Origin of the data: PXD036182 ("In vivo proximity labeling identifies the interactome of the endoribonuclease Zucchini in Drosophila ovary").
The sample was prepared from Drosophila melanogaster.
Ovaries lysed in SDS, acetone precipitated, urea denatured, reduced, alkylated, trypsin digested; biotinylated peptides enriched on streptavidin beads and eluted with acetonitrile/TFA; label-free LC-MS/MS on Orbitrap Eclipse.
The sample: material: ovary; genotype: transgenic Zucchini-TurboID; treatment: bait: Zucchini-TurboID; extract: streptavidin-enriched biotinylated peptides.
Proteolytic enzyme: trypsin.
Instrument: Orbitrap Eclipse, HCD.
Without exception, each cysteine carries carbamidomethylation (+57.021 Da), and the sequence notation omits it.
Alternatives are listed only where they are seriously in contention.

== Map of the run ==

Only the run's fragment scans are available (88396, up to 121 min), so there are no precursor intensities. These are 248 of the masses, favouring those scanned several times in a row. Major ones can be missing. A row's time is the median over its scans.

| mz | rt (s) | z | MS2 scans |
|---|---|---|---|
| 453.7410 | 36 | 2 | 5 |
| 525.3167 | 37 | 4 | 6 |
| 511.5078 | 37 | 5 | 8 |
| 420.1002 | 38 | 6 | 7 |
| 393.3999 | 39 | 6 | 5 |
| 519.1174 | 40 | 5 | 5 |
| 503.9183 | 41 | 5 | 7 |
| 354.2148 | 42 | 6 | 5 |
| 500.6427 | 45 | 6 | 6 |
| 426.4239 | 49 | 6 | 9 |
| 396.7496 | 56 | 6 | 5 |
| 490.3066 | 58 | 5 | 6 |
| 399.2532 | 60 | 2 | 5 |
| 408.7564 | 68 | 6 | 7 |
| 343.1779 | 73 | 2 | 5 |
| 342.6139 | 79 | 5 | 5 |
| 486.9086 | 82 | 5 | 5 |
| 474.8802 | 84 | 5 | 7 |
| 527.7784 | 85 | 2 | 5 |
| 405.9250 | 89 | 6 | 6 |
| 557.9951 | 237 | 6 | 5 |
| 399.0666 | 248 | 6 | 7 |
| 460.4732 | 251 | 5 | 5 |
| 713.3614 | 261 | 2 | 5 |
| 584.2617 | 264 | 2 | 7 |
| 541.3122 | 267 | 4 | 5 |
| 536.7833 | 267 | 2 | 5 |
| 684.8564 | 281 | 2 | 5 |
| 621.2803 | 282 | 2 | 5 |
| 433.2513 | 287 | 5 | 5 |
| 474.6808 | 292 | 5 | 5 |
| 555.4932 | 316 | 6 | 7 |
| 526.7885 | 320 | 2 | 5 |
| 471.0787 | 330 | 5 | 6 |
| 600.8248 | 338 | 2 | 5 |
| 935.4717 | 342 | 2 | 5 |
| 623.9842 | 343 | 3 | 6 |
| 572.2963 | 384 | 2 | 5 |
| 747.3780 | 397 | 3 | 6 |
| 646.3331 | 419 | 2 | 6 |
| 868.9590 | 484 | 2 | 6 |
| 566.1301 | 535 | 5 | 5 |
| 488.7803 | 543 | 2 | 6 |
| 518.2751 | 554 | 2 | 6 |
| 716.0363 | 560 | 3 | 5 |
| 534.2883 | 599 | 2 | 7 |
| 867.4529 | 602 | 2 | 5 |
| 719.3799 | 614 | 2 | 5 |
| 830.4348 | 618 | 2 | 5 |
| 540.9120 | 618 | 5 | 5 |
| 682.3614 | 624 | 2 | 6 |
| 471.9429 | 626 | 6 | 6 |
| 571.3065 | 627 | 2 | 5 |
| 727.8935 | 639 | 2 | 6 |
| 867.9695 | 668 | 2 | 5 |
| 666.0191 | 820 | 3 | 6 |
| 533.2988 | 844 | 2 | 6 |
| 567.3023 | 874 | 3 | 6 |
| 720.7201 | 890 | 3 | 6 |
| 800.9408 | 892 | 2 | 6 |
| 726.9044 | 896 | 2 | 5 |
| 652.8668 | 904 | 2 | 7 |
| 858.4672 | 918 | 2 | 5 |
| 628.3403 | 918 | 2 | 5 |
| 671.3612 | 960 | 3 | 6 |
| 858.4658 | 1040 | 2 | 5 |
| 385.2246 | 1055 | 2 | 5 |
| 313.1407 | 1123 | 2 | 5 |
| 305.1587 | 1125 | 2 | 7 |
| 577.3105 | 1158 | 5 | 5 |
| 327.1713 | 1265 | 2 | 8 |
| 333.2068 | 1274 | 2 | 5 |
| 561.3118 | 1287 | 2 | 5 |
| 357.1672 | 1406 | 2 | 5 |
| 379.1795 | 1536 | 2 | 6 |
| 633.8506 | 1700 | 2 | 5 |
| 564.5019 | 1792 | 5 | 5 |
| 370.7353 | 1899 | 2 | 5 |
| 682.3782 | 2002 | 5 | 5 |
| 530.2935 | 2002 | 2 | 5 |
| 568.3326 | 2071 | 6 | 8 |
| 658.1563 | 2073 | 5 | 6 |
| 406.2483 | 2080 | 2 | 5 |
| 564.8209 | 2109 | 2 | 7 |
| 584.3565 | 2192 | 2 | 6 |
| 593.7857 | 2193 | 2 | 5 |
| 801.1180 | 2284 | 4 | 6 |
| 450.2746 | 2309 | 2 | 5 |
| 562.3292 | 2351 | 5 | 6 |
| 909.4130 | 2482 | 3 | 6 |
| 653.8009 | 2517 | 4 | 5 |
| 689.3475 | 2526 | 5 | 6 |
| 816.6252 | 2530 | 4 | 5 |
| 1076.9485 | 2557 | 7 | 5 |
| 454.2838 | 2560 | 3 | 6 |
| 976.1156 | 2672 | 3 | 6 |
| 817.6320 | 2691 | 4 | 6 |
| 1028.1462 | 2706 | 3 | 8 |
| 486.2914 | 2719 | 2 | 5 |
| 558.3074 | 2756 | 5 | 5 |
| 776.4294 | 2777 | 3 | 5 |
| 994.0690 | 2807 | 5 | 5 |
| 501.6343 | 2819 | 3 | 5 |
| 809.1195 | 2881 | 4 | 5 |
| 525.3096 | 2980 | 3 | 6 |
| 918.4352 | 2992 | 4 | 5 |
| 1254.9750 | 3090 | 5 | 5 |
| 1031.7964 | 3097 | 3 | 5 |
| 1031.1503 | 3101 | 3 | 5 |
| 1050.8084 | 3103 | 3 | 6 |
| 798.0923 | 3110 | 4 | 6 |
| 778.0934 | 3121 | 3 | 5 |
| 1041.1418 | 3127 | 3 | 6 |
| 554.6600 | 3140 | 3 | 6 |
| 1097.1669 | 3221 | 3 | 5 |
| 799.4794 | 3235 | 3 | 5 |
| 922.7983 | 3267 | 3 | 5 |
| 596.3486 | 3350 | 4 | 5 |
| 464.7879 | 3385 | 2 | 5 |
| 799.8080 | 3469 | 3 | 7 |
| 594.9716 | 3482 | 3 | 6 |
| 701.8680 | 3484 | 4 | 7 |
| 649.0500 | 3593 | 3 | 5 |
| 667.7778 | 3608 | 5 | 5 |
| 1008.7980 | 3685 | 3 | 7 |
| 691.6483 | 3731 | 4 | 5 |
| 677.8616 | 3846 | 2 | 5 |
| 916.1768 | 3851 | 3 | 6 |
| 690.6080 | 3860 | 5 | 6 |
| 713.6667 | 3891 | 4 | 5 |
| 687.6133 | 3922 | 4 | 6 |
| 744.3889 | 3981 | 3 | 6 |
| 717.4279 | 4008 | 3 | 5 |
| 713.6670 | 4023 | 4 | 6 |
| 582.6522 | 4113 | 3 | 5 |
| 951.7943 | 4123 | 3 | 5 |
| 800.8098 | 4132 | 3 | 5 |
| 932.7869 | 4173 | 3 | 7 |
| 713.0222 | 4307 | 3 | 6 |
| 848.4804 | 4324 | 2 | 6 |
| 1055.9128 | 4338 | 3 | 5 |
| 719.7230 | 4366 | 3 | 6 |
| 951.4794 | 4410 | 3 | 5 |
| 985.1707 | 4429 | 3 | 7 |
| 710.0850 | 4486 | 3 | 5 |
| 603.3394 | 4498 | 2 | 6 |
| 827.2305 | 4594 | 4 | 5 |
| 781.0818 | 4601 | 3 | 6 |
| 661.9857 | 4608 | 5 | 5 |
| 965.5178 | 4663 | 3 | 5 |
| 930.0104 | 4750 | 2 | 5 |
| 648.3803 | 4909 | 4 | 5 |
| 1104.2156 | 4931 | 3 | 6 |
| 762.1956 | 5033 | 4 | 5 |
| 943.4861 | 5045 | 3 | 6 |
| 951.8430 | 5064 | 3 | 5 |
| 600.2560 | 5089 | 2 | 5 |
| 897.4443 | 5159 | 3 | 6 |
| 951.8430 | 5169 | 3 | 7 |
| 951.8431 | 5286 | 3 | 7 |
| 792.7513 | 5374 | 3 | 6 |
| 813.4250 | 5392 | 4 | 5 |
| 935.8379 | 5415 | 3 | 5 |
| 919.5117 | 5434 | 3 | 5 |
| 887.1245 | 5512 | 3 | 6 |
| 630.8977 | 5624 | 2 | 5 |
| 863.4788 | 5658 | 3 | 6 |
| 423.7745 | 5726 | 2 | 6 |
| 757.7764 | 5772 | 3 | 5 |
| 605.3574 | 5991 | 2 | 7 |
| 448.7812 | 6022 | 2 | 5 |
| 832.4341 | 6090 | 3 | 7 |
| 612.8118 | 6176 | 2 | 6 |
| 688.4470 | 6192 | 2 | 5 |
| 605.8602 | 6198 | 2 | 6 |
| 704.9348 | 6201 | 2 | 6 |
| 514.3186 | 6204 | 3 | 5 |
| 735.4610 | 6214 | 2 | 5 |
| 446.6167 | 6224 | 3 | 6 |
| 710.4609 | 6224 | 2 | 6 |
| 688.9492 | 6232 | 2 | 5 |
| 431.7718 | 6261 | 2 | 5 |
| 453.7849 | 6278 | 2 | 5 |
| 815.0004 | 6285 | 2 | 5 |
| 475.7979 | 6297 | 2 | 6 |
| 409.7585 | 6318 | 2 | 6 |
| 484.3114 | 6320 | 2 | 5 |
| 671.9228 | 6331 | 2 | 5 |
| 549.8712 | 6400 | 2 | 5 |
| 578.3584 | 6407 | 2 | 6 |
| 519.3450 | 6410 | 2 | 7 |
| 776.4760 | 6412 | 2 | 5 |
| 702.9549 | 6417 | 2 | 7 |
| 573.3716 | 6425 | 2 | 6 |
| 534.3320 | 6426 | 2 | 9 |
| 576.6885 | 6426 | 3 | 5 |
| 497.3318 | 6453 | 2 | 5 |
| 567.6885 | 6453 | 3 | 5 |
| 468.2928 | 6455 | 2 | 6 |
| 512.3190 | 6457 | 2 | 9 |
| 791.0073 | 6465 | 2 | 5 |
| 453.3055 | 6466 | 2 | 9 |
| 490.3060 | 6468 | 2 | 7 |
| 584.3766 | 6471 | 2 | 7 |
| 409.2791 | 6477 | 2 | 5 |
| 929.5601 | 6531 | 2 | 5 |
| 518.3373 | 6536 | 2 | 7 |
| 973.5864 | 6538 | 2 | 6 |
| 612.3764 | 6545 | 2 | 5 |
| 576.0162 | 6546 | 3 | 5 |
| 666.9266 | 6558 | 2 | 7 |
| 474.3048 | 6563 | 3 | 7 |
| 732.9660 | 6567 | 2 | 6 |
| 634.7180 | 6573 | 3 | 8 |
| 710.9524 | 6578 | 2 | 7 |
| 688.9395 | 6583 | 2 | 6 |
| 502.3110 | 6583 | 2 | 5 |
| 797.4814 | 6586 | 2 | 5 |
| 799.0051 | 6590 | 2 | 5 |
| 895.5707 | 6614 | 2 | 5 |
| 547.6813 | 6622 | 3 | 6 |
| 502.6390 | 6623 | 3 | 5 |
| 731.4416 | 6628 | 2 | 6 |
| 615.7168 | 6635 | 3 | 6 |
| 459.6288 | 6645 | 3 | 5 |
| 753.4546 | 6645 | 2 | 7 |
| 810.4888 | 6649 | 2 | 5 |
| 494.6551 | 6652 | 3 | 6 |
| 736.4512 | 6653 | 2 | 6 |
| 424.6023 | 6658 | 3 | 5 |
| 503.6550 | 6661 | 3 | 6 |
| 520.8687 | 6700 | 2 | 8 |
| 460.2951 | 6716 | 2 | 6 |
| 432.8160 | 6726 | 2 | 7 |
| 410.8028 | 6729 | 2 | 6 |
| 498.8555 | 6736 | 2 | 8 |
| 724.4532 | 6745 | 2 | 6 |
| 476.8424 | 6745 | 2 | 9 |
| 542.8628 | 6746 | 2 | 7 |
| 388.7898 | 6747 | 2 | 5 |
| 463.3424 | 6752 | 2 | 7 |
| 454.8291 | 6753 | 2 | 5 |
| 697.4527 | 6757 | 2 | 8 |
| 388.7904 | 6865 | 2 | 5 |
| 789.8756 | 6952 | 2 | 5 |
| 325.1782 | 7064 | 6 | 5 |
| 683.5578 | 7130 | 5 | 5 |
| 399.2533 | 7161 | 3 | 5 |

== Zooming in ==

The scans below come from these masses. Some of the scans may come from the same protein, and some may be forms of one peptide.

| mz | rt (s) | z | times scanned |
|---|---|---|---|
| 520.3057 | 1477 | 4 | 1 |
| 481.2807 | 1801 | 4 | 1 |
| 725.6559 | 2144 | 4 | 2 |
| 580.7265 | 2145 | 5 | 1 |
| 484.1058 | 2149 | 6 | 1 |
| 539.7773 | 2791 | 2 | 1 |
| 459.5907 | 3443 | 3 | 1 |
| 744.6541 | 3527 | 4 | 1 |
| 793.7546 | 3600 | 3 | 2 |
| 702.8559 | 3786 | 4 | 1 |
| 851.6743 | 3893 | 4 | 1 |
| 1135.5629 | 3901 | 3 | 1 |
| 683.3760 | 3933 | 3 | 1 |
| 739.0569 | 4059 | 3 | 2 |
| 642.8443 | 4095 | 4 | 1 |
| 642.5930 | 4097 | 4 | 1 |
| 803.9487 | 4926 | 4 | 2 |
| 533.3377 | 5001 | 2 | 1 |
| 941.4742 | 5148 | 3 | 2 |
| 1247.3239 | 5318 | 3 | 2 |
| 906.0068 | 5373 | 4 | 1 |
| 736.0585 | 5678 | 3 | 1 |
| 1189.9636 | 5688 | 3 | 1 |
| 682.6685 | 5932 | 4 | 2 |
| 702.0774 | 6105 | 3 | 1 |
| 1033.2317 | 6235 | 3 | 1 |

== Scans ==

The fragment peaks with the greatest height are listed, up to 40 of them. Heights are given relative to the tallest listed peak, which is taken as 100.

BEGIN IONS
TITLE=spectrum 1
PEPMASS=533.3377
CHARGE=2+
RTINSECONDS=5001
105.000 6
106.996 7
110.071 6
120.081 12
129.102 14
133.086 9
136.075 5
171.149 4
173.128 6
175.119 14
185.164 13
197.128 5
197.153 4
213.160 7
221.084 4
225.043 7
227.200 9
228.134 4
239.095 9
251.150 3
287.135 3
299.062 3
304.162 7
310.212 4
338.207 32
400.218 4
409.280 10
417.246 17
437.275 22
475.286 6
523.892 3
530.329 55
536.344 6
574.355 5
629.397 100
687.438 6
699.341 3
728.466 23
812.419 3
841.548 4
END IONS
Candidate peptides:
* (-17.03)-QILVVLLER (prob. 0.99)
Source protein: LD21615p (Dmel\CG2875, Q9W4R1)
Peak identities:
175.119: y1
185.164: LV-CO internal
197.128: a2
213.160: LV internal
287.135: y2-NH3
304.162: y2
310.212: a3
338.207: b3
400.218: y3-NH3
409.280: a4
417.246: y3
437.275: b4
530.329: y4
536.344: b5
629.397: y5
728.466: y6
841.548: y7

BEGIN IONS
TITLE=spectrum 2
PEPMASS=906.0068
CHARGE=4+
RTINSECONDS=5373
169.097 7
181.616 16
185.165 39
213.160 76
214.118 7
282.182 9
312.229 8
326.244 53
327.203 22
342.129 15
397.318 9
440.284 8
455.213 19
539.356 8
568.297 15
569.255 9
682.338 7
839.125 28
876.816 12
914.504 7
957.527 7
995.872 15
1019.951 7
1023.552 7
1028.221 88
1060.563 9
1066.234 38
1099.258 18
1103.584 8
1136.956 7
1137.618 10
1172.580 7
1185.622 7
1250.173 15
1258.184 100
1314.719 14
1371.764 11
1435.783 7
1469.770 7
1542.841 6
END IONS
Candidate peptides:
* LVLVNPDELLPQLQQALRSESATMRTVVVSSVK (prob. 0.90)
Source protein: Cullin-associated NEDD8-dissociated protein 1 (Cand1, Q9VKY2)
Peak identities:
185.165: a2
213.160: b2
214.118: VN internal
312.229: VLV internal
326.244: b3
327.203: LVN internal
342.129: PDE internal
455.213: PDEL internal
539.356: b5
568.297: PDELL internal
839.125: y23+++
876.816: y24+++
914.504: y25+++
957.527: y26+++
995.872: y27+++
1028.221: y28+++
1066.234: y29+++
1099.258: y30+++
1136.956: y31+++
1250.173: b23-NH3++
1258.184: y23++
1314.719: y24++
1435.783: y26++
1542.841: b28-H2O++

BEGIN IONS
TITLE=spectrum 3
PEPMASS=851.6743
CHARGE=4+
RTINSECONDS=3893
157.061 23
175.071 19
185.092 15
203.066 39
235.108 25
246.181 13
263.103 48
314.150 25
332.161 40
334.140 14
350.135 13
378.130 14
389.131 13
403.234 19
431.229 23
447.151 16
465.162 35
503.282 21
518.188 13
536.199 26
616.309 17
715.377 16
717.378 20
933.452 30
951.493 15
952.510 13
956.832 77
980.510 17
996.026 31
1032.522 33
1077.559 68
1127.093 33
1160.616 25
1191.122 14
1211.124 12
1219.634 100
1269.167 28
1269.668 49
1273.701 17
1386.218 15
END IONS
Candidate peptides:
* SDFDAPSFVGQVYSCTLQKLKVTDVDQEVK (prob. 0.99)
Source protein: Cullin-associated NEDD8-dissociated protein 1 (Cand1, Q9VKY2)
Peak identities:
175.071: a2
185.092: PS internal
203.066: b2
235.108: SF internal
246.181: y2
263.103: DF internal
314.150: PSF-H2O internal
332.161: PSF internal
334.140: FDA internal
350.135: b3
378.130: DFD internal
431.229: PSFV internal
447.151: b4-H2O
465.162: b4
503.282: y4
518.188: b5-H2O
536.199: b5
616.309: PSFVGQ internal
717.378: y6
933.452: y8
952.510: y16++
956.832: y25+++
980.510: y26+++
996.026: y17++
1032.522: y9
1077.559: y18++
1127.093: y19++
1160.616: y10
1191.122: y20++
1211.124: y21-NH3++
1219.634: y21++
1269.167: y22++
1269.668: y22++ isotope
1273.701: y11
1386.218: y24++

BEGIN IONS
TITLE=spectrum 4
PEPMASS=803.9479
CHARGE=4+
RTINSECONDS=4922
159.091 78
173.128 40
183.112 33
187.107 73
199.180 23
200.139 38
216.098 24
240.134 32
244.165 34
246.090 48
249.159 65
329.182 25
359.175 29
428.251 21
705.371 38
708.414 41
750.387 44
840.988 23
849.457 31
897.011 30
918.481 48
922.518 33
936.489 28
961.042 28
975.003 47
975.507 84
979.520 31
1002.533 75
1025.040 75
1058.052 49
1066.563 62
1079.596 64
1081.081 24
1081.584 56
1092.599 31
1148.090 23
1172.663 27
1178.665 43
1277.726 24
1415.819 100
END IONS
Candidate peptides:
* AAASHALGAVSVGSLQTYLPLILHEIEVQPK (prob. 0.90)
Source protein: Cullin-associated NEDD8-dissociated protein 1 (Cand1, Q9VKY2)
Peak identities:
244.165: y2
329.182: SLQ internal
708.414: y12++
750.387: b9
849.457: b10
897.011: y15++
918.481: b11-H2O
936.489: b11
961.042: y16++
979.520: y8
1415.819: y12

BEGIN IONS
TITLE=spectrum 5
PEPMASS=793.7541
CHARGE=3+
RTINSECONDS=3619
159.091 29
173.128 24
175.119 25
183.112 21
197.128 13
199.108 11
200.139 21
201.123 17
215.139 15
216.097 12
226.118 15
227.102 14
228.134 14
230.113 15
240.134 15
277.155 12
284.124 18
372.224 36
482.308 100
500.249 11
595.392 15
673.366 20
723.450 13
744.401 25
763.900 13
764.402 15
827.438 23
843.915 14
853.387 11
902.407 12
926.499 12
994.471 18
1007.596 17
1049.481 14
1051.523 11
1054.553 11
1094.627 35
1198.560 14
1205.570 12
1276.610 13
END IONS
Candidate peptides:
* (+42.01)-TTPSTSVGDAAAALSGNLQLPPLR (prob. 0.90)
Source protein: PRA1 family protein (Jwa, Q9VJ59)
Peak identities:
175.119: y1
227.102: b2-H2O
482.308: y4
595.392: y5
723.450: y6
1007.596: y9
1094.627: y10

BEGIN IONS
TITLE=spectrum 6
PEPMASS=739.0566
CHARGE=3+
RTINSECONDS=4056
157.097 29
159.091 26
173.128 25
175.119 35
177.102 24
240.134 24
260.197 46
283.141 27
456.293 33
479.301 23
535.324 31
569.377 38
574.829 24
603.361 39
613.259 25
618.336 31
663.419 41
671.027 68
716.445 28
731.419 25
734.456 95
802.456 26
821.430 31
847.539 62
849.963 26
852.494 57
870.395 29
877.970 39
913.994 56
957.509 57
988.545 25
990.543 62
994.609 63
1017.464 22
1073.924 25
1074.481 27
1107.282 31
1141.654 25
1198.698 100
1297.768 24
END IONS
Candidate peptides:
* FGPSGANADTVGFFIAKFQKI (prob. 0.99)
Source protein: FI01826p (Nsun6, Q8IPS4)
Peak identities:
157.097: VG internal
177.102: a2
260.197: y2
535.324: y4
663.419: y5
671.027: y19+++
734.456: y6
847.539: y7
849.963: y15++
913.994: y17++
957.509: y18++
994.609: y8
1017.464: b11
1074.481: b12
1198.698: y10
1297.768: y11

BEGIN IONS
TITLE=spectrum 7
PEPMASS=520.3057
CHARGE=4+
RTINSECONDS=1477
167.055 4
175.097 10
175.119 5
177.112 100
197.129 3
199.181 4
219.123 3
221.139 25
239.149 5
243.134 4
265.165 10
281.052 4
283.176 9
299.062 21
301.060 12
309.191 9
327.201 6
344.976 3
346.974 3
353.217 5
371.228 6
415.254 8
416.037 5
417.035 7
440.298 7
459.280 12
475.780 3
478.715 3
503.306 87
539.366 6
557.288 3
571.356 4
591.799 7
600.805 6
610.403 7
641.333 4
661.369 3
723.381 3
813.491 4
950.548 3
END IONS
Candidate peptides:
* RVALVAFNSAVHNKPSLVR (prob. 0.90)
Source protein: Cullin-associated NEDD8-dissociated protein 1 (Cand1, Q9VKY2)
Peak identities:
175.119: y1
239.149: b2-NH3
440.298: b4
475.780: y8++
539.366: b5
571.356: y5
610.403: b6
661.369: y12++
813.491: y7
950.548: y8

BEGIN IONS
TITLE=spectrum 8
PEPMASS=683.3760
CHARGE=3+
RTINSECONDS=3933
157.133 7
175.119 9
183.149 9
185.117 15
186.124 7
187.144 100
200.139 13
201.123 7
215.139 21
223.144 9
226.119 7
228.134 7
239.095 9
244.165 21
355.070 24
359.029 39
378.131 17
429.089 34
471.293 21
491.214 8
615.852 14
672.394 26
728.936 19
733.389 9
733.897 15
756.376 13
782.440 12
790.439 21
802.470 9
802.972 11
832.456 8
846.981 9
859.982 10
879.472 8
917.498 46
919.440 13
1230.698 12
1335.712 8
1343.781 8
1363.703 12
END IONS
Candidate peptides:
* TLDDFILGSARFQLPNLK (prob. 0.90)
Source protein: PRA1 family protein (Jwa, Q9VJ59)
Peak identities:
187.144: a2
200.139: NL-CO internal
215.139: b2
228.134: NL internal
378.131: DDF internal
471.293: y4
491.214: LDDF internal
615.852: y11++
672.394: y12++
728.936: y13++
802.470: y14++
802.972: y14++ isotope
859.982: y15++
917.498: y16++
1230.698: y11
1343.781: y12

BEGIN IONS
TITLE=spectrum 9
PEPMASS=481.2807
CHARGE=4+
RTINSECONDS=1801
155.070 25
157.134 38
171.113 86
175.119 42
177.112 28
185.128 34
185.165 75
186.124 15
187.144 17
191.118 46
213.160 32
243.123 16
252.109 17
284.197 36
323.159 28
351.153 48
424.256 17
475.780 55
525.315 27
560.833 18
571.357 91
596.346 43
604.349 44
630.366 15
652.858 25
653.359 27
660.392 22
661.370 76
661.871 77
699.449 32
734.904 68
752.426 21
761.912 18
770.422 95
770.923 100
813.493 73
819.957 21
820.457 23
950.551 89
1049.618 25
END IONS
Against scan 7, the neutral mass is about 156.10 Da lighter. The peaks in common include scan 7's y1, y5, y7, y8, y8++ and y12++. Shifted by that mass: that scan's b4 to 284.197 (b3 here).
Candidate peptides:
* VALVAFNSAVHNKPSLVR (prob. 0.99)
Source protein: Cullin-associated NEDD8-dissociated protein 1 (Cand1, Q9VKY2)
Peak identities:
157.134: AL-CO internal
171.113: b2
175.119: y1
185.128: AL internal
185.165: LV-CO internal
213.160: LV internal
252.109: HN internal
284.197: b3
475.780: y8++
525.315: y9++
560.833: y10++
571.357: y5
604.349: y11++
652.858: y12-NH3++
653.359: y12-NH3++ isotope
661.370: y12++
661.871: y12++ isotope
699.449: y6
734.904: y13++
761.912: y14-NH3++
770.422: y14++
770.923: y14++ isotope
813.493: y7
819.957: y15++
820.457: y15++ isotope
950.551: y8
1049.618: y9

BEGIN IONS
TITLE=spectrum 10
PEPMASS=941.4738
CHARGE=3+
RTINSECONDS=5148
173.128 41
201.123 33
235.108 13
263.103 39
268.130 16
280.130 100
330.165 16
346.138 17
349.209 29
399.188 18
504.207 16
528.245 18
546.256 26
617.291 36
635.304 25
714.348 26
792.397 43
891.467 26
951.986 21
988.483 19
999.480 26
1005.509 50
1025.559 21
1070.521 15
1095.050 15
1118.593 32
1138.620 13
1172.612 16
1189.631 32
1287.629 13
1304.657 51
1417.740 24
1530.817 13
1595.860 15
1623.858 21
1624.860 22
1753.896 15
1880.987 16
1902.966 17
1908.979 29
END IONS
Candidate peptides:
* SIESFAPSTPMGSLLDALNVRAEGVFN (prob. 0.99)
Source protein: PRA1 family protein (Jwa, Q9VJ59)
Peak identities:
173.128: a2
201.123: b2
235.108: SF internal
263.103: y2-NH3
280.130: y2
330.165: b3
399.188: b4-H2O
546.256: b5-H2O
617.291: b6-H2O
635.304: b6
714.348: b7-H2O
792.397: y7
891.467: y8
951.986: y18++
988.483: y9-NH3
999.480: b10-H2O
1005.509: y9
1118.593: y10
1172.612: y11-NH3
1189.631: y11
1287.629: y12-NH3
1304.657: y12
1417.740: y13
1530.817: y14
1902.966: y18

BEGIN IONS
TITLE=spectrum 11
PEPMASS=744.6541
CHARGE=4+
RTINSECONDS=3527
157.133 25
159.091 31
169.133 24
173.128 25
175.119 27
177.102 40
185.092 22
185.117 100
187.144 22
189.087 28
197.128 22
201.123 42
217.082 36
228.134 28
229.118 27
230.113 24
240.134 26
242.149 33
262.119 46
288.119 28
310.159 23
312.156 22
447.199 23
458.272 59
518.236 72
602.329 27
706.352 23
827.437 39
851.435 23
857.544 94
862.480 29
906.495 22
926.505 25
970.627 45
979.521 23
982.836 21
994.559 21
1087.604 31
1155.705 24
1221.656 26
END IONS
Candidate peptides:
* SEAINSSLWEITLLQKHVVPEVANAAR (prob. 0.90)
Source protein: LD21615p (Dmel\CG2875, Q9W4R1)
Peak identities:
159.091: imm. W
175.119: y1
189.087: a2
217.082: b2
288.119: b3
827.437: y8
926.505: y9
994.559: y18++
1087.604: y19++

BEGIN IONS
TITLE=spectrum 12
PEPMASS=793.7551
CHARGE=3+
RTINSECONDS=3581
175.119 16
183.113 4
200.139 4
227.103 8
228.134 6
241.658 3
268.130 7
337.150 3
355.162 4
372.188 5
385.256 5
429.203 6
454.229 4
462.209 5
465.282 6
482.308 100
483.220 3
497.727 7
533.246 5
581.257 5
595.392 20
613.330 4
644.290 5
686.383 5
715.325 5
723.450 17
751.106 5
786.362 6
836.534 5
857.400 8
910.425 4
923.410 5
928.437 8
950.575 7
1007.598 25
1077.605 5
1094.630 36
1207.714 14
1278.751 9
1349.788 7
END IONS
The same precursor as scan 5. The peaks in common include scan 5's y1, y4, y5, y6, y9 and y10.
Candidate peptides:
* (+42.01)-TTPSTSVGDAAAALSGNLQLPPLR (prob. 0.99)
Source protein: PRA1 family protein (Jwa, Q9VJ59)
Peak identities:
175.119: y1
200.139: NL-CO internal
227.103: b2-H2O
228.134: NL internal
241.658: y4++
372.188: LSGN internal
385.256: y3
465.282: y4-NH3
482.308: y4
595.392: y5
723.450: y6
836.534: y7
950.575: y8
1007.598: y9
1077.605: y10-NH3
1094.630: y10
1207.714: y11
1278.751: y12
1349.788: y13

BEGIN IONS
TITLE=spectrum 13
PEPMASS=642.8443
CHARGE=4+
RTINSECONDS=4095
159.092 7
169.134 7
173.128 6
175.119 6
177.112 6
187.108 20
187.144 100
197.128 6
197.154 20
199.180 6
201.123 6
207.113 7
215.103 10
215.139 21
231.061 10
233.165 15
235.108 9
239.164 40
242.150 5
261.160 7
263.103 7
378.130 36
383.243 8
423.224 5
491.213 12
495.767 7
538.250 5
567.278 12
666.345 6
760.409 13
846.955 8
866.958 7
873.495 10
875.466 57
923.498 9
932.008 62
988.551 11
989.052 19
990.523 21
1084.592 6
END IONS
Candidate peptides:
* TLDDFILGSARFQLPNLKDFEK as its M+1 isotope (prob. 0.90)
Source protein: PRA1 family protein (Jwa, Q9VJ59)
Peak identities:
187.144: a2
197.128: b2-H2O
215.139: b2
231.061: DD internal
233.165: FI-CO internal
235.108: DF-CO internal
242.150: QL internal
261.160: FI internal
263.103: DF internal
378.130: DDF internal
423.224: y3
491.213: LDDF internal
495.767: y8++
538.250: y4
666.345: y5
846.955: y14++
866.958: y15-NH3++
923.498: y16-NH3++
932.008: y16++
988.551: y17++
989.052: y17++ isotope
990.523: y8

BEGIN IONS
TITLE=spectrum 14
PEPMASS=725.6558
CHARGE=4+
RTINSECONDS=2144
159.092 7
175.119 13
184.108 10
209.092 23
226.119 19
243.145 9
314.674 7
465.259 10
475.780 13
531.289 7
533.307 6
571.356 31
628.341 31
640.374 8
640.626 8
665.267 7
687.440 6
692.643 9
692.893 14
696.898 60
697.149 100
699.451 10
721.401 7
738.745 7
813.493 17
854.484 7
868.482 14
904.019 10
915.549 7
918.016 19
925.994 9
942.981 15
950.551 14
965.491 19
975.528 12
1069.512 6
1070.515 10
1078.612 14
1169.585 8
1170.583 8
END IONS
Against scan 7, the neutral mass is about 821.40 Da heavier. The peaks in common include scan 7's y1, y5, y7, y8 and y8++.
Candidate peptides:
* DPEPQVRRVALVAFNSAVHNKPSLVR (prob. 0.60)
Source protein: Cullin-associated NEDD8-dissociated protein 1 (Cand1, Q9VKY2), if the peptide is right
Peak identities:
175.119: y1
475.780: y8++
571.356: y5
640.374: y23++++
640.626: y23++++ isotope
696.898: y25++++
697.149: y25++++ isotope
699.451: y6
721.401: p-NH3++++
813.493: y7
925.994: b17++
950.551: y8
975.528: b18++

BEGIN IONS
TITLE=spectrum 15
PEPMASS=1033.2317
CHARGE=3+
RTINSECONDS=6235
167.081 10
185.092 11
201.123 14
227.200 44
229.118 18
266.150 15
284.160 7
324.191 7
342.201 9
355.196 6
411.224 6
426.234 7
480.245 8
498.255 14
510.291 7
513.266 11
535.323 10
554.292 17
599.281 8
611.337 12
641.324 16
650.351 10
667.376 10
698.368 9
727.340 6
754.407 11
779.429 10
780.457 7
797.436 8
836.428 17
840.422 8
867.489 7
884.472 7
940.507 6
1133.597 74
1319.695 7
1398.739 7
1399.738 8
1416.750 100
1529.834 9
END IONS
Candidate peptides:
* EVISSLSVSPSGLAQLLPSVPSIWDQLFK (prob. 0.90)
Source protein: Cullin-associated NEDD8-dissociated protein 1 (Cand1, Q9VKY2)
Peak identities:
167.081: SP-H2O internal
185.092: SP internal
201.123: a2
229.118: b2
266.150: VSP-H2O internal
284.160: VSP internal
324.191: b3-H2O
342.201: b3
355.196: PSGL internal
411.224: b4-H2O
426.234: PSGLA internal
498.255: b5-H2O
535.323: y4
554.292: PSGLAQ internal
599.281: PSIWD internal
611.337: b6-H2O
650.351: y5
698.368: b7-H2O
727.340: PSIWDQ internal
797.436: b8-H2O
836.428: y6
884.472: b9-H2O
1133.597: y9
1319.695: y11
1398.739: y12-H2O
1399.738: y12-H2O isotope
1416.750: y12
1529.834: y13

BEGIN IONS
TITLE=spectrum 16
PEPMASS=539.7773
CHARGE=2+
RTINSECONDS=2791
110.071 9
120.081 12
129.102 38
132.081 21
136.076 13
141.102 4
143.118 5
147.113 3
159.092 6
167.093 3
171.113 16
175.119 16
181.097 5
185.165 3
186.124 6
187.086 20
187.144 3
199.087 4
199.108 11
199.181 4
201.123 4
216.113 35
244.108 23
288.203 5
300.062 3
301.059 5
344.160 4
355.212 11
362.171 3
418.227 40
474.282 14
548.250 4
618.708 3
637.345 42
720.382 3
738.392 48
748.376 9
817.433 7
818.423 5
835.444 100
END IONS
Candidate peptides:
* GWPTYWIR (prob. 0.99)
Source protein: LD21615p (Dmel\CG2875, Q9W4R1)
Peak identities:
136.076: imm. Y
159.092: imm. W
171.113: PT-CO internal
175.119: y1
181.097: PT-H2O internal
199.108: PT internal
216.113: a2
244.108: b2
288.203: y2
344.160: PTY-H2O internal
362.171: PTY internal
418.227: y6++
474.282: y3
548.250: WPTY internal
637.345: y4
720.382: y5-H2O
738.392: y5
817.433: y6-H2O
818.423: y6-NH3
835.444: y6

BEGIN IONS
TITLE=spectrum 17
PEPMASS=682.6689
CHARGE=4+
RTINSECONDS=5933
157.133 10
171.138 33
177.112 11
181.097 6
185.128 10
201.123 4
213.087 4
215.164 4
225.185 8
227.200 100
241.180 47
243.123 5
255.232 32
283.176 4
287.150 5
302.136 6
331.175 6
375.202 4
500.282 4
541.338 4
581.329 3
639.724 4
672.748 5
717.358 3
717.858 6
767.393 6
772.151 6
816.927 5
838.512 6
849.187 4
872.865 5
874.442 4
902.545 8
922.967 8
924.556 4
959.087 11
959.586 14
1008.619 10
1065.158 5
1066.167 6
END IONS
Candidate peptides:
* IATEALLVLQQLVKVIRPLEPNAAK (prob. 0.90)
Source protein: Cullin-associated NEDD8-dissociated protein 1 (Cand1, Q9VKY2)
Peak identities:
157.133: a2
185.128: b2
201.123: y2-NH3
500.282: y5
581.329: b6-H2O
639.724: y17+++
672.748: y18+++
838.512: y15++
902.545: y16++
959.087: y17++
959.586: y17++ isotope
1008.619: y18++
1065.158: y19++

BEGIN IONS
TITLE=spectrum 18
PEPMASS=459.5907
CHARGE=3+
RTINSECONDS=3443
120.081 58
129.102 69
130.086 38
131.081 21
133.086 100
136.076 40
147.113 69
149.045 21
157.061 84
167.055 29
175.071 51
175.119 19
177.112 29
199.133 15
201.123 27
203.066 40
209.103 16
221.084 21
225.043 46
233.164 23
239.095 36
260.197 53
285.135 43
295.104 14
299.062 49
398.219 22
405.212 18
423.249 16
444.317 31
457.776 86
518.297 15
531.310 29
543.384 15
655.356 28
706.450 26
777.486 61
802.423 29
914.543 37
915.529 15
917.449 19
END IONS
Candidate peptides:
* SDIFHAYVALLK (prob. 0.99)
Source protein: Cullin-associated NEDD8-dissociated protein 1 (Cand1, Q9VKY2)
Peak identities:
120.081: imm. F
129.102: y1-H2O
130.086: y1-NH3
136.076: imm. Y
147.113: y1
175.071: a2
203.066: b2
209.103: HA internal
260.197: y2
285.135: FH internal
398.219: IFH internal
405.212: AYVA internal
444.317: y4
457.776: y8++
531.310: y9++
543.384: y5
706.450: y6
777.486: y7
914.543: y8

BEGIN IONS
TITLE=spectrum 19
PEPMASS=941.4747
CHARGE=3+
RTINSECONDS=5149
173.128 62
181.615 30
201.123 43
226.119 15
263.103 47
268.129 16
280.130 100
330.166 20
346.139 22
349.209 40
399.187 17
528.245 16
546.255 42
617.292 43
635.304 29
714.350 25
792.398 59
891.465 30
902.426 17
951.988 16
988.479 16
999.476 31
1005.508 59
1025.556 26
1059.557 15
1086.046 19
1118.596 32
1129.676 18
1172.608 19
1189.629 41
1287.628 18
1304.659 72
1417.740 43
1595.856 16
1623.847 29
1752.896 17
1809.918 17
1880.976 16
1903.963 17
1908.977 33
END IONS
Same precursor as scan 10 and at about the same time. Shared peaks include that scan's y7, y8, y9, y10, y11, y12, y13 and y18++.
Candidate peptides:
* SIESFAPSTPMGSLLDALNVRAEGVFN (prob. 0.90)
Source protein: PRA1 family protein (Jwa, Q9VJ59)
Peak identities:
173.128: a2
201.123: b2
263.103: y2-NH3
280.130: y2
330.166: b3
399.187: b4-H2O
546.255: b5-H2O
617.292: b6-H2O
635.304: b6
714.350: b7-H2O
792.398: y7
891.465: y8
902.426: b9-H2O
951.988: y18++
988.479: y9-NH3
999.476: b10-H2O
1005.508: y9
1086.046: y21-NH3++
1118.596: y10
1172.608: y11-NH3
1189.629: y11
1287.628: y12-NH3
1304.659: y12
1417.740: y13

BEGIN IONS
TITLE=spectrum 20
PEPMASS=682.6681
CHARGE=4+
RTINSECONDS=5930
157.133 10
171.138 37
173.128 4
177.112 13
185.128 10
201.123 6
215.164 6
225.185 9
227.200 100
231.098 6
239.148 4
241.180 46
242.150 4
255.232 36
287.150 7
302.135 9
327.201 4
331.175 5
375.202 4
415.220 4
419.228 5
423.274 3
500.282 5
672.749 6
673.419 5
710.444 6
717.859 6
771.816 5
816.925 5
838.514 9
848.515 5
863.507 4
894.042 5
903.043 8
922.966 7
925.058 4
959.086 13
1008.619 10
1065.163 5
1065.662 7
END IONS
Same precursor as scan 17 and at about the same time. Recurring here: scan 17's b2, y5, y15++, y17++, y18++, y18+++ and y19++.
Candidate peptides:
* IATEALLVLQQLVKVIRPLEPNAAK (prob. 0.90)
Source protein: Cullin-associated NEDD8-dissociated protein 1 (Cand1, Q9VKY2)
Peak identities:
157.133: a2
185.128: b2
201.123: y2-NH3
302.135: ATE internal
415.220: b4
500.282: y5
672.749: y18+++
710.444: y19+++
771.816: y21+++
838.514: y15++
848.515: y23+++
959.086: y17++
1008.619: y18++
1065.163: y19++
1065.662: y19++ isotope

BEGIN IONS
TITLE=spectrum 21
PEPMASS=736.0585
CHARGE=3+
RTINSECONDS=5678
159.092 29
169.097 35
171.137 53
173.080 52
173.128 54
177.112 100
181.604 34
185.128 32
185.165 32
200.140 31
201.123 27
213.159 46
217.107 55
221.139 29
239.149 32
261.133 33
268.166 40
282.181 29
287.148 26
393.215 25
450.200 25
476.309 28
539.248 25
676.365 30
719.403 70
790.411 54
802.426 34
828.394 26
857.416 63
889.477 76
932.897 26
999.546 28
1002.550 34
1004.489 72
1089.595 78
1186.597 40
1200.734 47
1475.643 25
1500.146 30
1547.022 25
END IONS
Candidate peptides:
* DSPIKAMNFLSIVNLLDMGK (prob. 0.90)
Source protein: LD21615p (Dmel\CG2875, Q9W4R1)
Peak identities:
450.200: y4
676.365: y6
790.411: y7
857.416: b8
889.477: y8
1004.489: b9
1089.595: y10
1186.597: b11-H2O

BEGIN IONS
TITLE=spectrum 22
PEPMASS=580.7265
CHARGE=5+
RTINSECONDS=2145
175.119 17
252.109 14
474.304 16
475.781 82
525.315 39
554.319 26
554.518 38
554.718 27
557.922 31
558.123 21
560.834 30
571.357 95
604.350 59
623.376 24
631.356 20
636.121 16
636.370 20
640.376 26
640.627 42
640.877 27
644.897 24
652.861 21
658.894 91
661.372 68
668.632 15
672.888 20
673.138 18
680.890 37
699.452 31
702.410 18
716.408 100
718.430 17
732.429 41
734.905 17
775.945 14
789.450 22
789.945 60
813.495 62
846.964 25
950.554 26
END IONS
Compared with scan 7, this peptide measures about 821.40 Da heavier. Recurring here: scan 7's y1, y5, y7, y8, y8++ and y12++.
Candidate peptides:
* DPEPQVRRVALVAFNSAVHNKPSLVR (prob. 0.99)
Source protein: Cullin-associated NEDD8-dissociated protein 1 (Cand1, Q9VKY2)
Peak identities:
175.119: y1
252.109: HN internal
474.304: y4
475.781: y8++
525.315: y9++
560.834: y10++
571.357: y5
604.350: y11++
631.356: b11++
652.861: y12-NH3++
661.372: y12++
680.890: b12++
699.452: y6
716.408: b13++
734.905: y13++
789.945: b14++
813.495: y7
846.964: b15++
950.554: y8

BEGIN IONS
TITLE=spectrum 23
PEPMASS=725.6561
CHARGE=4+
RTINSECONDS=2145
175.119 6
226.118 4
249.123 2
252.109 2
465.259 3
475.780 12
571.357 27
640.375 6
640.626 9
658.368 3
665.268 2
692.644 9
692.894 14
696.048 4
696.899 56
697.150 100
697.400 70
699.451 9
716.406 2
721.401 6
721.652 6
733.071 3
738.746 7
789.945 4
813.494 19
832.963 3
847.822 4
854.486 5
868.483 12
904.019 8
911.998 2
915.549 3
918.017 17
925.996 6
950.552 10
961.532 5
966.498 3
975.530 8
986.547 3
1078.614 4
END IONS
Same neutral mass as scan 22, at another charge and at about the same time. Shared peaks include that scan's b13++, b14++, y1, y5, y6, y7, y8 and y8++.
Candidate peptides:
* DPEPQVRRVALVAFNSAVHNKPSLVR (prob. 0.90)
Source protein: Cullin-associated NEDD8-dissociated protein 1 (Cand1, Q9VKY2)
Peak identities:
175.119: y1
475.780: y8++
571.357: y5
640.375: y23++++
640.626: y23++++ isotope
696.899: y25++++
697.150: y25++++ isotope
697.400: y25++++ 2nd isotope
699.451: y6
716.406: b13++
721.401: p-NH3++++
721.652: p-NH3++++ isotope
789.945: b14++
813.494: y7
925.996: b17++
950.552: y8
975.530: b18++

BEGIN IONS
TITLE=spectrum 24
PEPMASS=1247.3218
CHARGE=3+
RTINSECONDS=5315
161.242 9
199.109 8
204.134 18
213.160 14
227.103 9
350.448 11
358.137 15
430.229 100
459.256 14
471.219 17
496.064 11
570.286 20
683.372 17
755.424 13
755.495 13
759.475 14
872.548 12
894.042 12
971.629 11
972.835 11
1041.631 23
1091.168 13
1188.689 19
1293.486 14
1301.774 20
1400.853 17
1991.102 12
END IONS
Candidate peptides: unidentified

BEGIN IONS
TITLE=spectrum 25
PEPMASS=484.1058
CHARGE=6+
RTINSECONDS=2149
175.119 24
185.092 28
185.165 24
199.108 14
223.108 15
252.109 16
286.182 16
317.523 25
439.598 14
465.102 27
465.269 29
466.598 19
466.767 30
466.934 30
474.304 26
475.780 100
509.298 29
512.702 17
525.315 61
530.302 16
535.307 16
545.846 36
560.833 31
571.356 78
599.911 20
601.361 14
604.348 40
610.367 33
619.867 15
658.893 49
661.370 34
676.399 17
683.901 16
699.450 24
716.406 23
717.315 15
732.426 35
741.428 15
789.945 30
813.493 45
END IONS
Same neutral mass as scan 23, at another charge and at about the same time. Recurring here: that scan's b13++, b14++, y1, y5, y6, y7 and y8++.
Candidate peptides:
* DPEPQVRRVALVAFNSAVHNKPSLVR (prob. 0.90)
Source protein: Cullin-associated NEDD8-dissociated protein 1 (Cand1, Q9VKY2)
Peak identities:
175.119: y1
185.092: a2
252.109: HN internal
286.182: y5++
317.523: y8+++
474.304: y4
475.780: y8++
525.315: y9++
560.833: y10++
571.356: y5
604.348: y11++
661.370: y12++
699.450: y6
716.406: b13++
789.945: b14++
813.493: y7

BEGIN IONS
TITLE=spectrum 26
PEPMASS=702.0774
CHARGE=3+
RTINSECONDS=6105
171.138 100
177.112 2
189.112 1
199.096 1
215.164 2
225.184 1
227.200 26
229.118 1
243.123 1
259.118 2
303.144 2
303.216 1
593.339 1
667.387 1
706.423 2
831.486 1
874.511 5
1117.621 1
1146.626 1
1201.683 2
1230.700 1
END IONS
Candidate peptides:
* IDLTPILHDVLPALGTFLR (prob. 0.90)
Source protein: Cullin-associated NEDD8-dissociated protein 1 (Cand1, Q9VKY2)
Peak identities:
229.118: b2
593.339: y5
706.423: y6
831.486: y15++
874.511: y8
1117.621: b10
1201.683: y11
1230.700: b11

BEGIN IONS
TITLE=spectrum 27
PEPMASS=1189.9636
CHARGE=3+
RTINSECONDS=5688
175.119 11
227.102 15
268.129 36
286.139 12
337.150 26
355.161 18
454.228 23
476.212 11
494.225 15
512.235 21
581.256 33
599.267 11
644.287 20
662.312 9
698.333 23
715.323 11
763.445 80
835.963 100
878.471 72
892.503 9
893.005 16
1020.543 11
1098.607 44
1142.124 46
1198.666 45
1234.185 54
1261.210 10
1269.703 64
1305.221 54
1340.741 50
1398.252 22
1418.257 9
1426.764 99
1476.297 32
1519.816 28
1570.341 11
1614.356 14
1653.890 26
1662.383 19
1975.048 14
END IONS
Candidate peptides:
* (+42.01)-TTPSTSVGDAAAALSGNLQLPPLRTLDDFILGSAR (prob. 0.99)
Source protein: PRA1 family protein (Jwa, Q9VJ59)
Peak identities:
175.119: y1
227.102: b2-H2O
268.129: TPS-H2O internal
286.139: TPS internal
512.235: b5-H2O
599.267: b6-H2O
698.333: b7-H2O
763.445: y7
835.963: y15++
878.471: y8
892.503: y16++
893.005: y16++ isotope
1098.607: y20++
1142.124: y21++
1198.666: y22++
1234.185: y23++
1269.703: y24++
1305.221: y25++
1340.741: y26++
1398.252: y27++
1418.257: y28-NH3++
1426.764: y28++
1476.297: y29++
1519.816: y30++
1570.341: y31++
1653.890: y15-NH3
1662.383: y33++

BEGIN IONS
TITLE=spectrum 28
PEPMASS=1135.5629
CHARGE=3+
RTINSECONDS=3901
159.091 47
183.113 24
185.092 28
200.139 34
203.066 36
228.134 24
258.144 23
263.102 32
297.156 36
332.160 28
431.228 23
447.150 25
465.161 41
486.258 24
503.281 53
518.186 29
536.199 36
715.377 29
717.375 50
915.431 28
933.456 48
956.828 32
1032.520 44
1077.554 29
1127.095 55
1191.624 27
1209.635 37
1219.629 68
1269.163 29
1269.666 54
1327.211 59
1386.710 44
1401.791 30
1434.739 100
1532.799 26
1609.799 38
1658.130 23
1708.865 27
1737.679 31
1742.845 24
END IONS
Candidate peptides:
* SDFDAPSFVGQVYSCTLQKLKVTDVDQEVK as its M+1 isotope (prob. 0.90)
Source protein: Cullin-associated NEDD8-dissociated protein 1 (Cand1, Q9VKY2)
Peak identities:
185.092: PS internal
200.139: QV-CO internal
203.066: b2
228.134: QV internal
263.102: DF internal
332.160: PSF internal
431.228: PSFV internal
447.150: b4-H2O
465.161: b4
486.258: y4-NH3
503.281: y4
518.186: b5-H2O
536.199: b5
717.375: y6
915.431: y8-H2O
933.456: y8
1032.520: y9
1077.554: y18++
1127.095: y19++
1219.629: y21++
1269.163: y22++
1269.666: y22++ isotope
1401.791: y12
1434.739: y25++

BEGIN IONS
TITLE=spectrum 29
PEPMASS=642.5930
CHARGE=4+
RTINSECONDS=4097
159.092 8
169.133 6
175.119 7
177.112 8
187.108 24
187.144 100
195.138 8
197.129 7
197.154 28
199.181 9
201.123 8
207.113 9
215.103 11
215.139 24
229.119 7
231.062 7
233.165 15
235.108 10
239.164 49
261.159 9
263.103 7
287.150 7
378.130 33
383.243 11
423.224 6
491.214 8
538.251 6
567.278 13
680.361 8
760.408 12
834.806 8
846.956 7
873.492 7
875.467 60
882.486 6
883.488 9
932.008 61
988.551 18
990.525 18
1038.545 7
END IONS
Relative to scan 8, the neutral mass is about 519.24 Da heavier. The peaks in common include scan 8's b2. Moved by the same mass, divided by the ion's charge: that scan's y4 to 990.525 (y8 here), y12++ to 932.008 (y16++ here), y13++ to 988.551 (y17++ here).
Candidate peptides:
* TLDDFILGSARFQLPNLKDFEK (prob. 0.90)
Source protein: PRA1 family protein (Jwa, Q9VJ59)
Peak identities:
187.144: a2
197.129: b2-H2O
201.123: LD-CO internal
215.139: b2
229.119: LD internal
231.062: DD internal
233.165: FI-CO internal
235.108: DF-CO internal
261.159: FI internal
263.103: DF internal
378.130: DDF internal
423.224: y3
491.214: LDDF internal
538.251: y4
846.956: y14++
932.008: y16++
988.551: y17++
990.525: y8

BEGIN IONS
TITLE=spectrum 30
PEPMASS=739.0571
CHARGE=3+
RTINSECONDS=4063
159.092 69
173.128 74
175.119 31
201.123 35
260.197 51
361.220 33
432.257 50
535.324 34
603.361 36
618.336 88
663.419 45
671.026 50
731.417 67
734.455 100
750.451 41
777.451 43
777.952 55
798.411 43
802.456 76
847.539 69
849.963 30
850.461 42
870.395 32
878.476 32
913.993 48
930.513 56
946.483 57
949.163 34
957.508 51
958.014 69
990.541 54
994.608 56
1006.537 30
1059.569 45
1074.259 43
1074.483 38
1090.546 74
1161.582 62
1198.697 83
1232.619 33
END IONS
Same precursor as scan 6 and at about the same time. Shared peaks include scan 6's y6, y7, y8, y10, y15++, y17++, y18++ and y19+++.
Candidate peptides:
* FGPSGANADTVGFFIAKFQKI (prob. 0.99)
Source protein: FI01826p (Nsun6, Q8IPS4)
Peak identities:
260.197: y2
535.324: y4
663.419: y5
671.026: y19+++
734.455: y6
847.539: y7
849.963: y15++
850.461: y15++ isotope
913.993: y17++
957.508: y18++
958.014: y18++ isotope
994.608: y8
1074.483: b12
1198.697: y10

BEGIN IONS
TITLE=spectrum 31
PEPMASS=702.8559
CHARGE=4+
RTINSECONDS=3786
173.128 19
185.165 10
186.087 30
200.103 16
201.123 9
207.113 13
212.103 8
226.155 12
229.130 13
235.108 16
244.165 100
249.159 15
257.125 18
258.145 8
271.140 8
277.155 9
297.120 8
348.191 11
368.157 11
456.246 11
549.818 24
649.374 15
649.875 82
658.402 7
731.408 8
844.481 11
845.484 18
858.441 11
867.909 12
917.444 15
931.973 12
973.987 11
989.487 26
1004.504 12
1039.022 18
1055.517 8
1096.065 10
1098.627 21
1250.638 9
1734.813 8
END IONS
Candidate peptides:
* GGAAQAYLVDFGLASHFVTGDFKPDPK (prob. 0.90)
Source protein: Nucleosomal histone kinase 1 (ball, Q7KRY6)
Peak identities:
186.087: b3
200.103: GAA internal
226.155: y2-H2O
229.130: a4
244.165: y2
257.125: b4
258.145: VTG internal
271.140: AAQ internal
348.191: AYL internal
368.157: b5-NH3
456.246: y4
731.408: y6
858.441: y16++
931.973: y17++
989.487: y18++
1004.504: y9
1039.022: y19++
1250.638: y11

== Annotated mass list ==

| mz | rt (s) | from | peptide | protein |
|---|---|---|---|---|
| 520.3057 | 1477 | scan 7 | RVALVAFNSAVHNKPSLVR | Cand1 |
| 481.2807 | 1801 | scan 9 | VALVAFNSAVHNKPSLVR | Cand1 |
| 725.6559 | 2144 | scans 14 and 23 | DPEPQVRRVALVAFNSAVHNKPSLVR | Cand1 |
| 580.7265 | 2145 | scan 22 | DPEPQVRRVALVAFNSAVHNKPSLVR | Cand1 |
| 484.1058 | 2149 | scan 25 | DPEPQVRRVALVAFNSAVHNKPSLVR | Cand1 |
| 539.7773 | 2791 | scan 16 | GWPTYWIR | LD21615p (Q9W4R1) |
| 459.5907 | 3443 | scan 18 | SDIFHAYVALLK | Cand1 |
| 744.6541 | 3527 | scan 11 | SEAINSSLWEITLLQKHVVPEVANAAR | LD21615p (Q9W4R1) |
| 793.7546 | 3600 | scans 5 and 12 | (+42.01)-TTPSTSVGDAAAALSGNLQLPPLR | Jwa |
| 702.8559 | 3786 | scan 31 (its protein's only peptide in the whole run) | GGAAQAYLVDFGLASHFVTGDFKPDPK | ball (rests on one peptide) |
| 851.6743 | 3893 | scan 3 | SDFDAPSFVGQVYSCTLQKLKVTDVDQEVK | Cand1 |
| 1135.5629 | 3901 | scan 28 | SDFDAPSFVGQVYSCTLQKLKVTDVDQEVK as its M+1 isotope | Cand1 |
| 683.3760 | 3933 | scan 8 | TLDDFILGSARFQLPNLK | Jwa |
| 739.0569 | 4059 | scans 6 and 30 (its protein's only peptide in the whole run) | FGPSGANADTVGFFIAKFQKI | Nsun6 (rests on one peptide) |
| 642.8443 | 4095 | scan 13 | TLDDFILGSARFQLPNLKDFEK as its M+1 isotope | Jwa |
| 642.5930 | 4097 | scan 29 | TLDDFILGSARFQLPNLKDFEK | Jwa |
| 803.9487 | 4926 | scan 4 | AAASHALGAVSVGSLQTYLPLILHEIEVQPK | Cand1 |
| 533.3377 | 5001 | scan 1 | (-17.03)-QILVVLLER | LD21615p (Q9W4R1) |
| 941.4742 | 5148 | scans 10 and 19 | SIESFAPSTPMGSLLDALNVRAEGVFN | Jwa |
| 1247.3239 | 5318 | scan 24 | unknown | - |
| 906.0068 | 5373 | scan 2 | LVLVNPDELLPQLQQALRSESATMRTVVVSSVK | Cand1 |
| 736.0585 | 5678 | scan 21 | DSPIKAMNFLSIVNLLDMGK | LD21615p (Q9W4R1) |
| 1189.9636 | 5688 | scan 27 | (+42.01)-TTPSTSVGDAAAALSGNLQLPPLRTLDDFILGSAR | Jwa |
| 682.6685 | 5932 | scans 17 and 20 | IATEALLVLQQLVKVIRPLEPNAAK | Cand1 |
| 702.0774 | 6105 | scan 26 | IDLTPILHDVLPALGTFLR | Cand1 |
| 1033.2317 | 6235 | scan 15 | EVISSLSVSPSGLAQLLPSVPSIWDQLFK | Cand1 |

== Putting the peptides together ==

- Scans 1, 11, 16 and 21: 4 peptides of LD21615p (Dmel\CG2875, Q9W4R1). These scans cover residues 130-137, 185-204, 252-260 and 410-436 of its 497 residues.
- Scans 2, 3, 4, 7, 9, 15, 17, 18, 20, 22, 23, 25, 26 and 28: 10 peptides of Cullin-associated NEDD8-dissociated protein 1 (Cand1, Q9VKY2). These scans cover residues 388-399, 531-585, 641-659, 885-915, 926-954, 974-1006 and 1033-1058 of its 1248 residues. Scan 14 may belong here too.
- Scans 5, 8, 10, 12, 13, 19, 27 and 29: 5 peptides of PRA1 family protein (Jwa, Q9VJ59). These scans cover residues 2-47 and 181-207 of its 207 residues.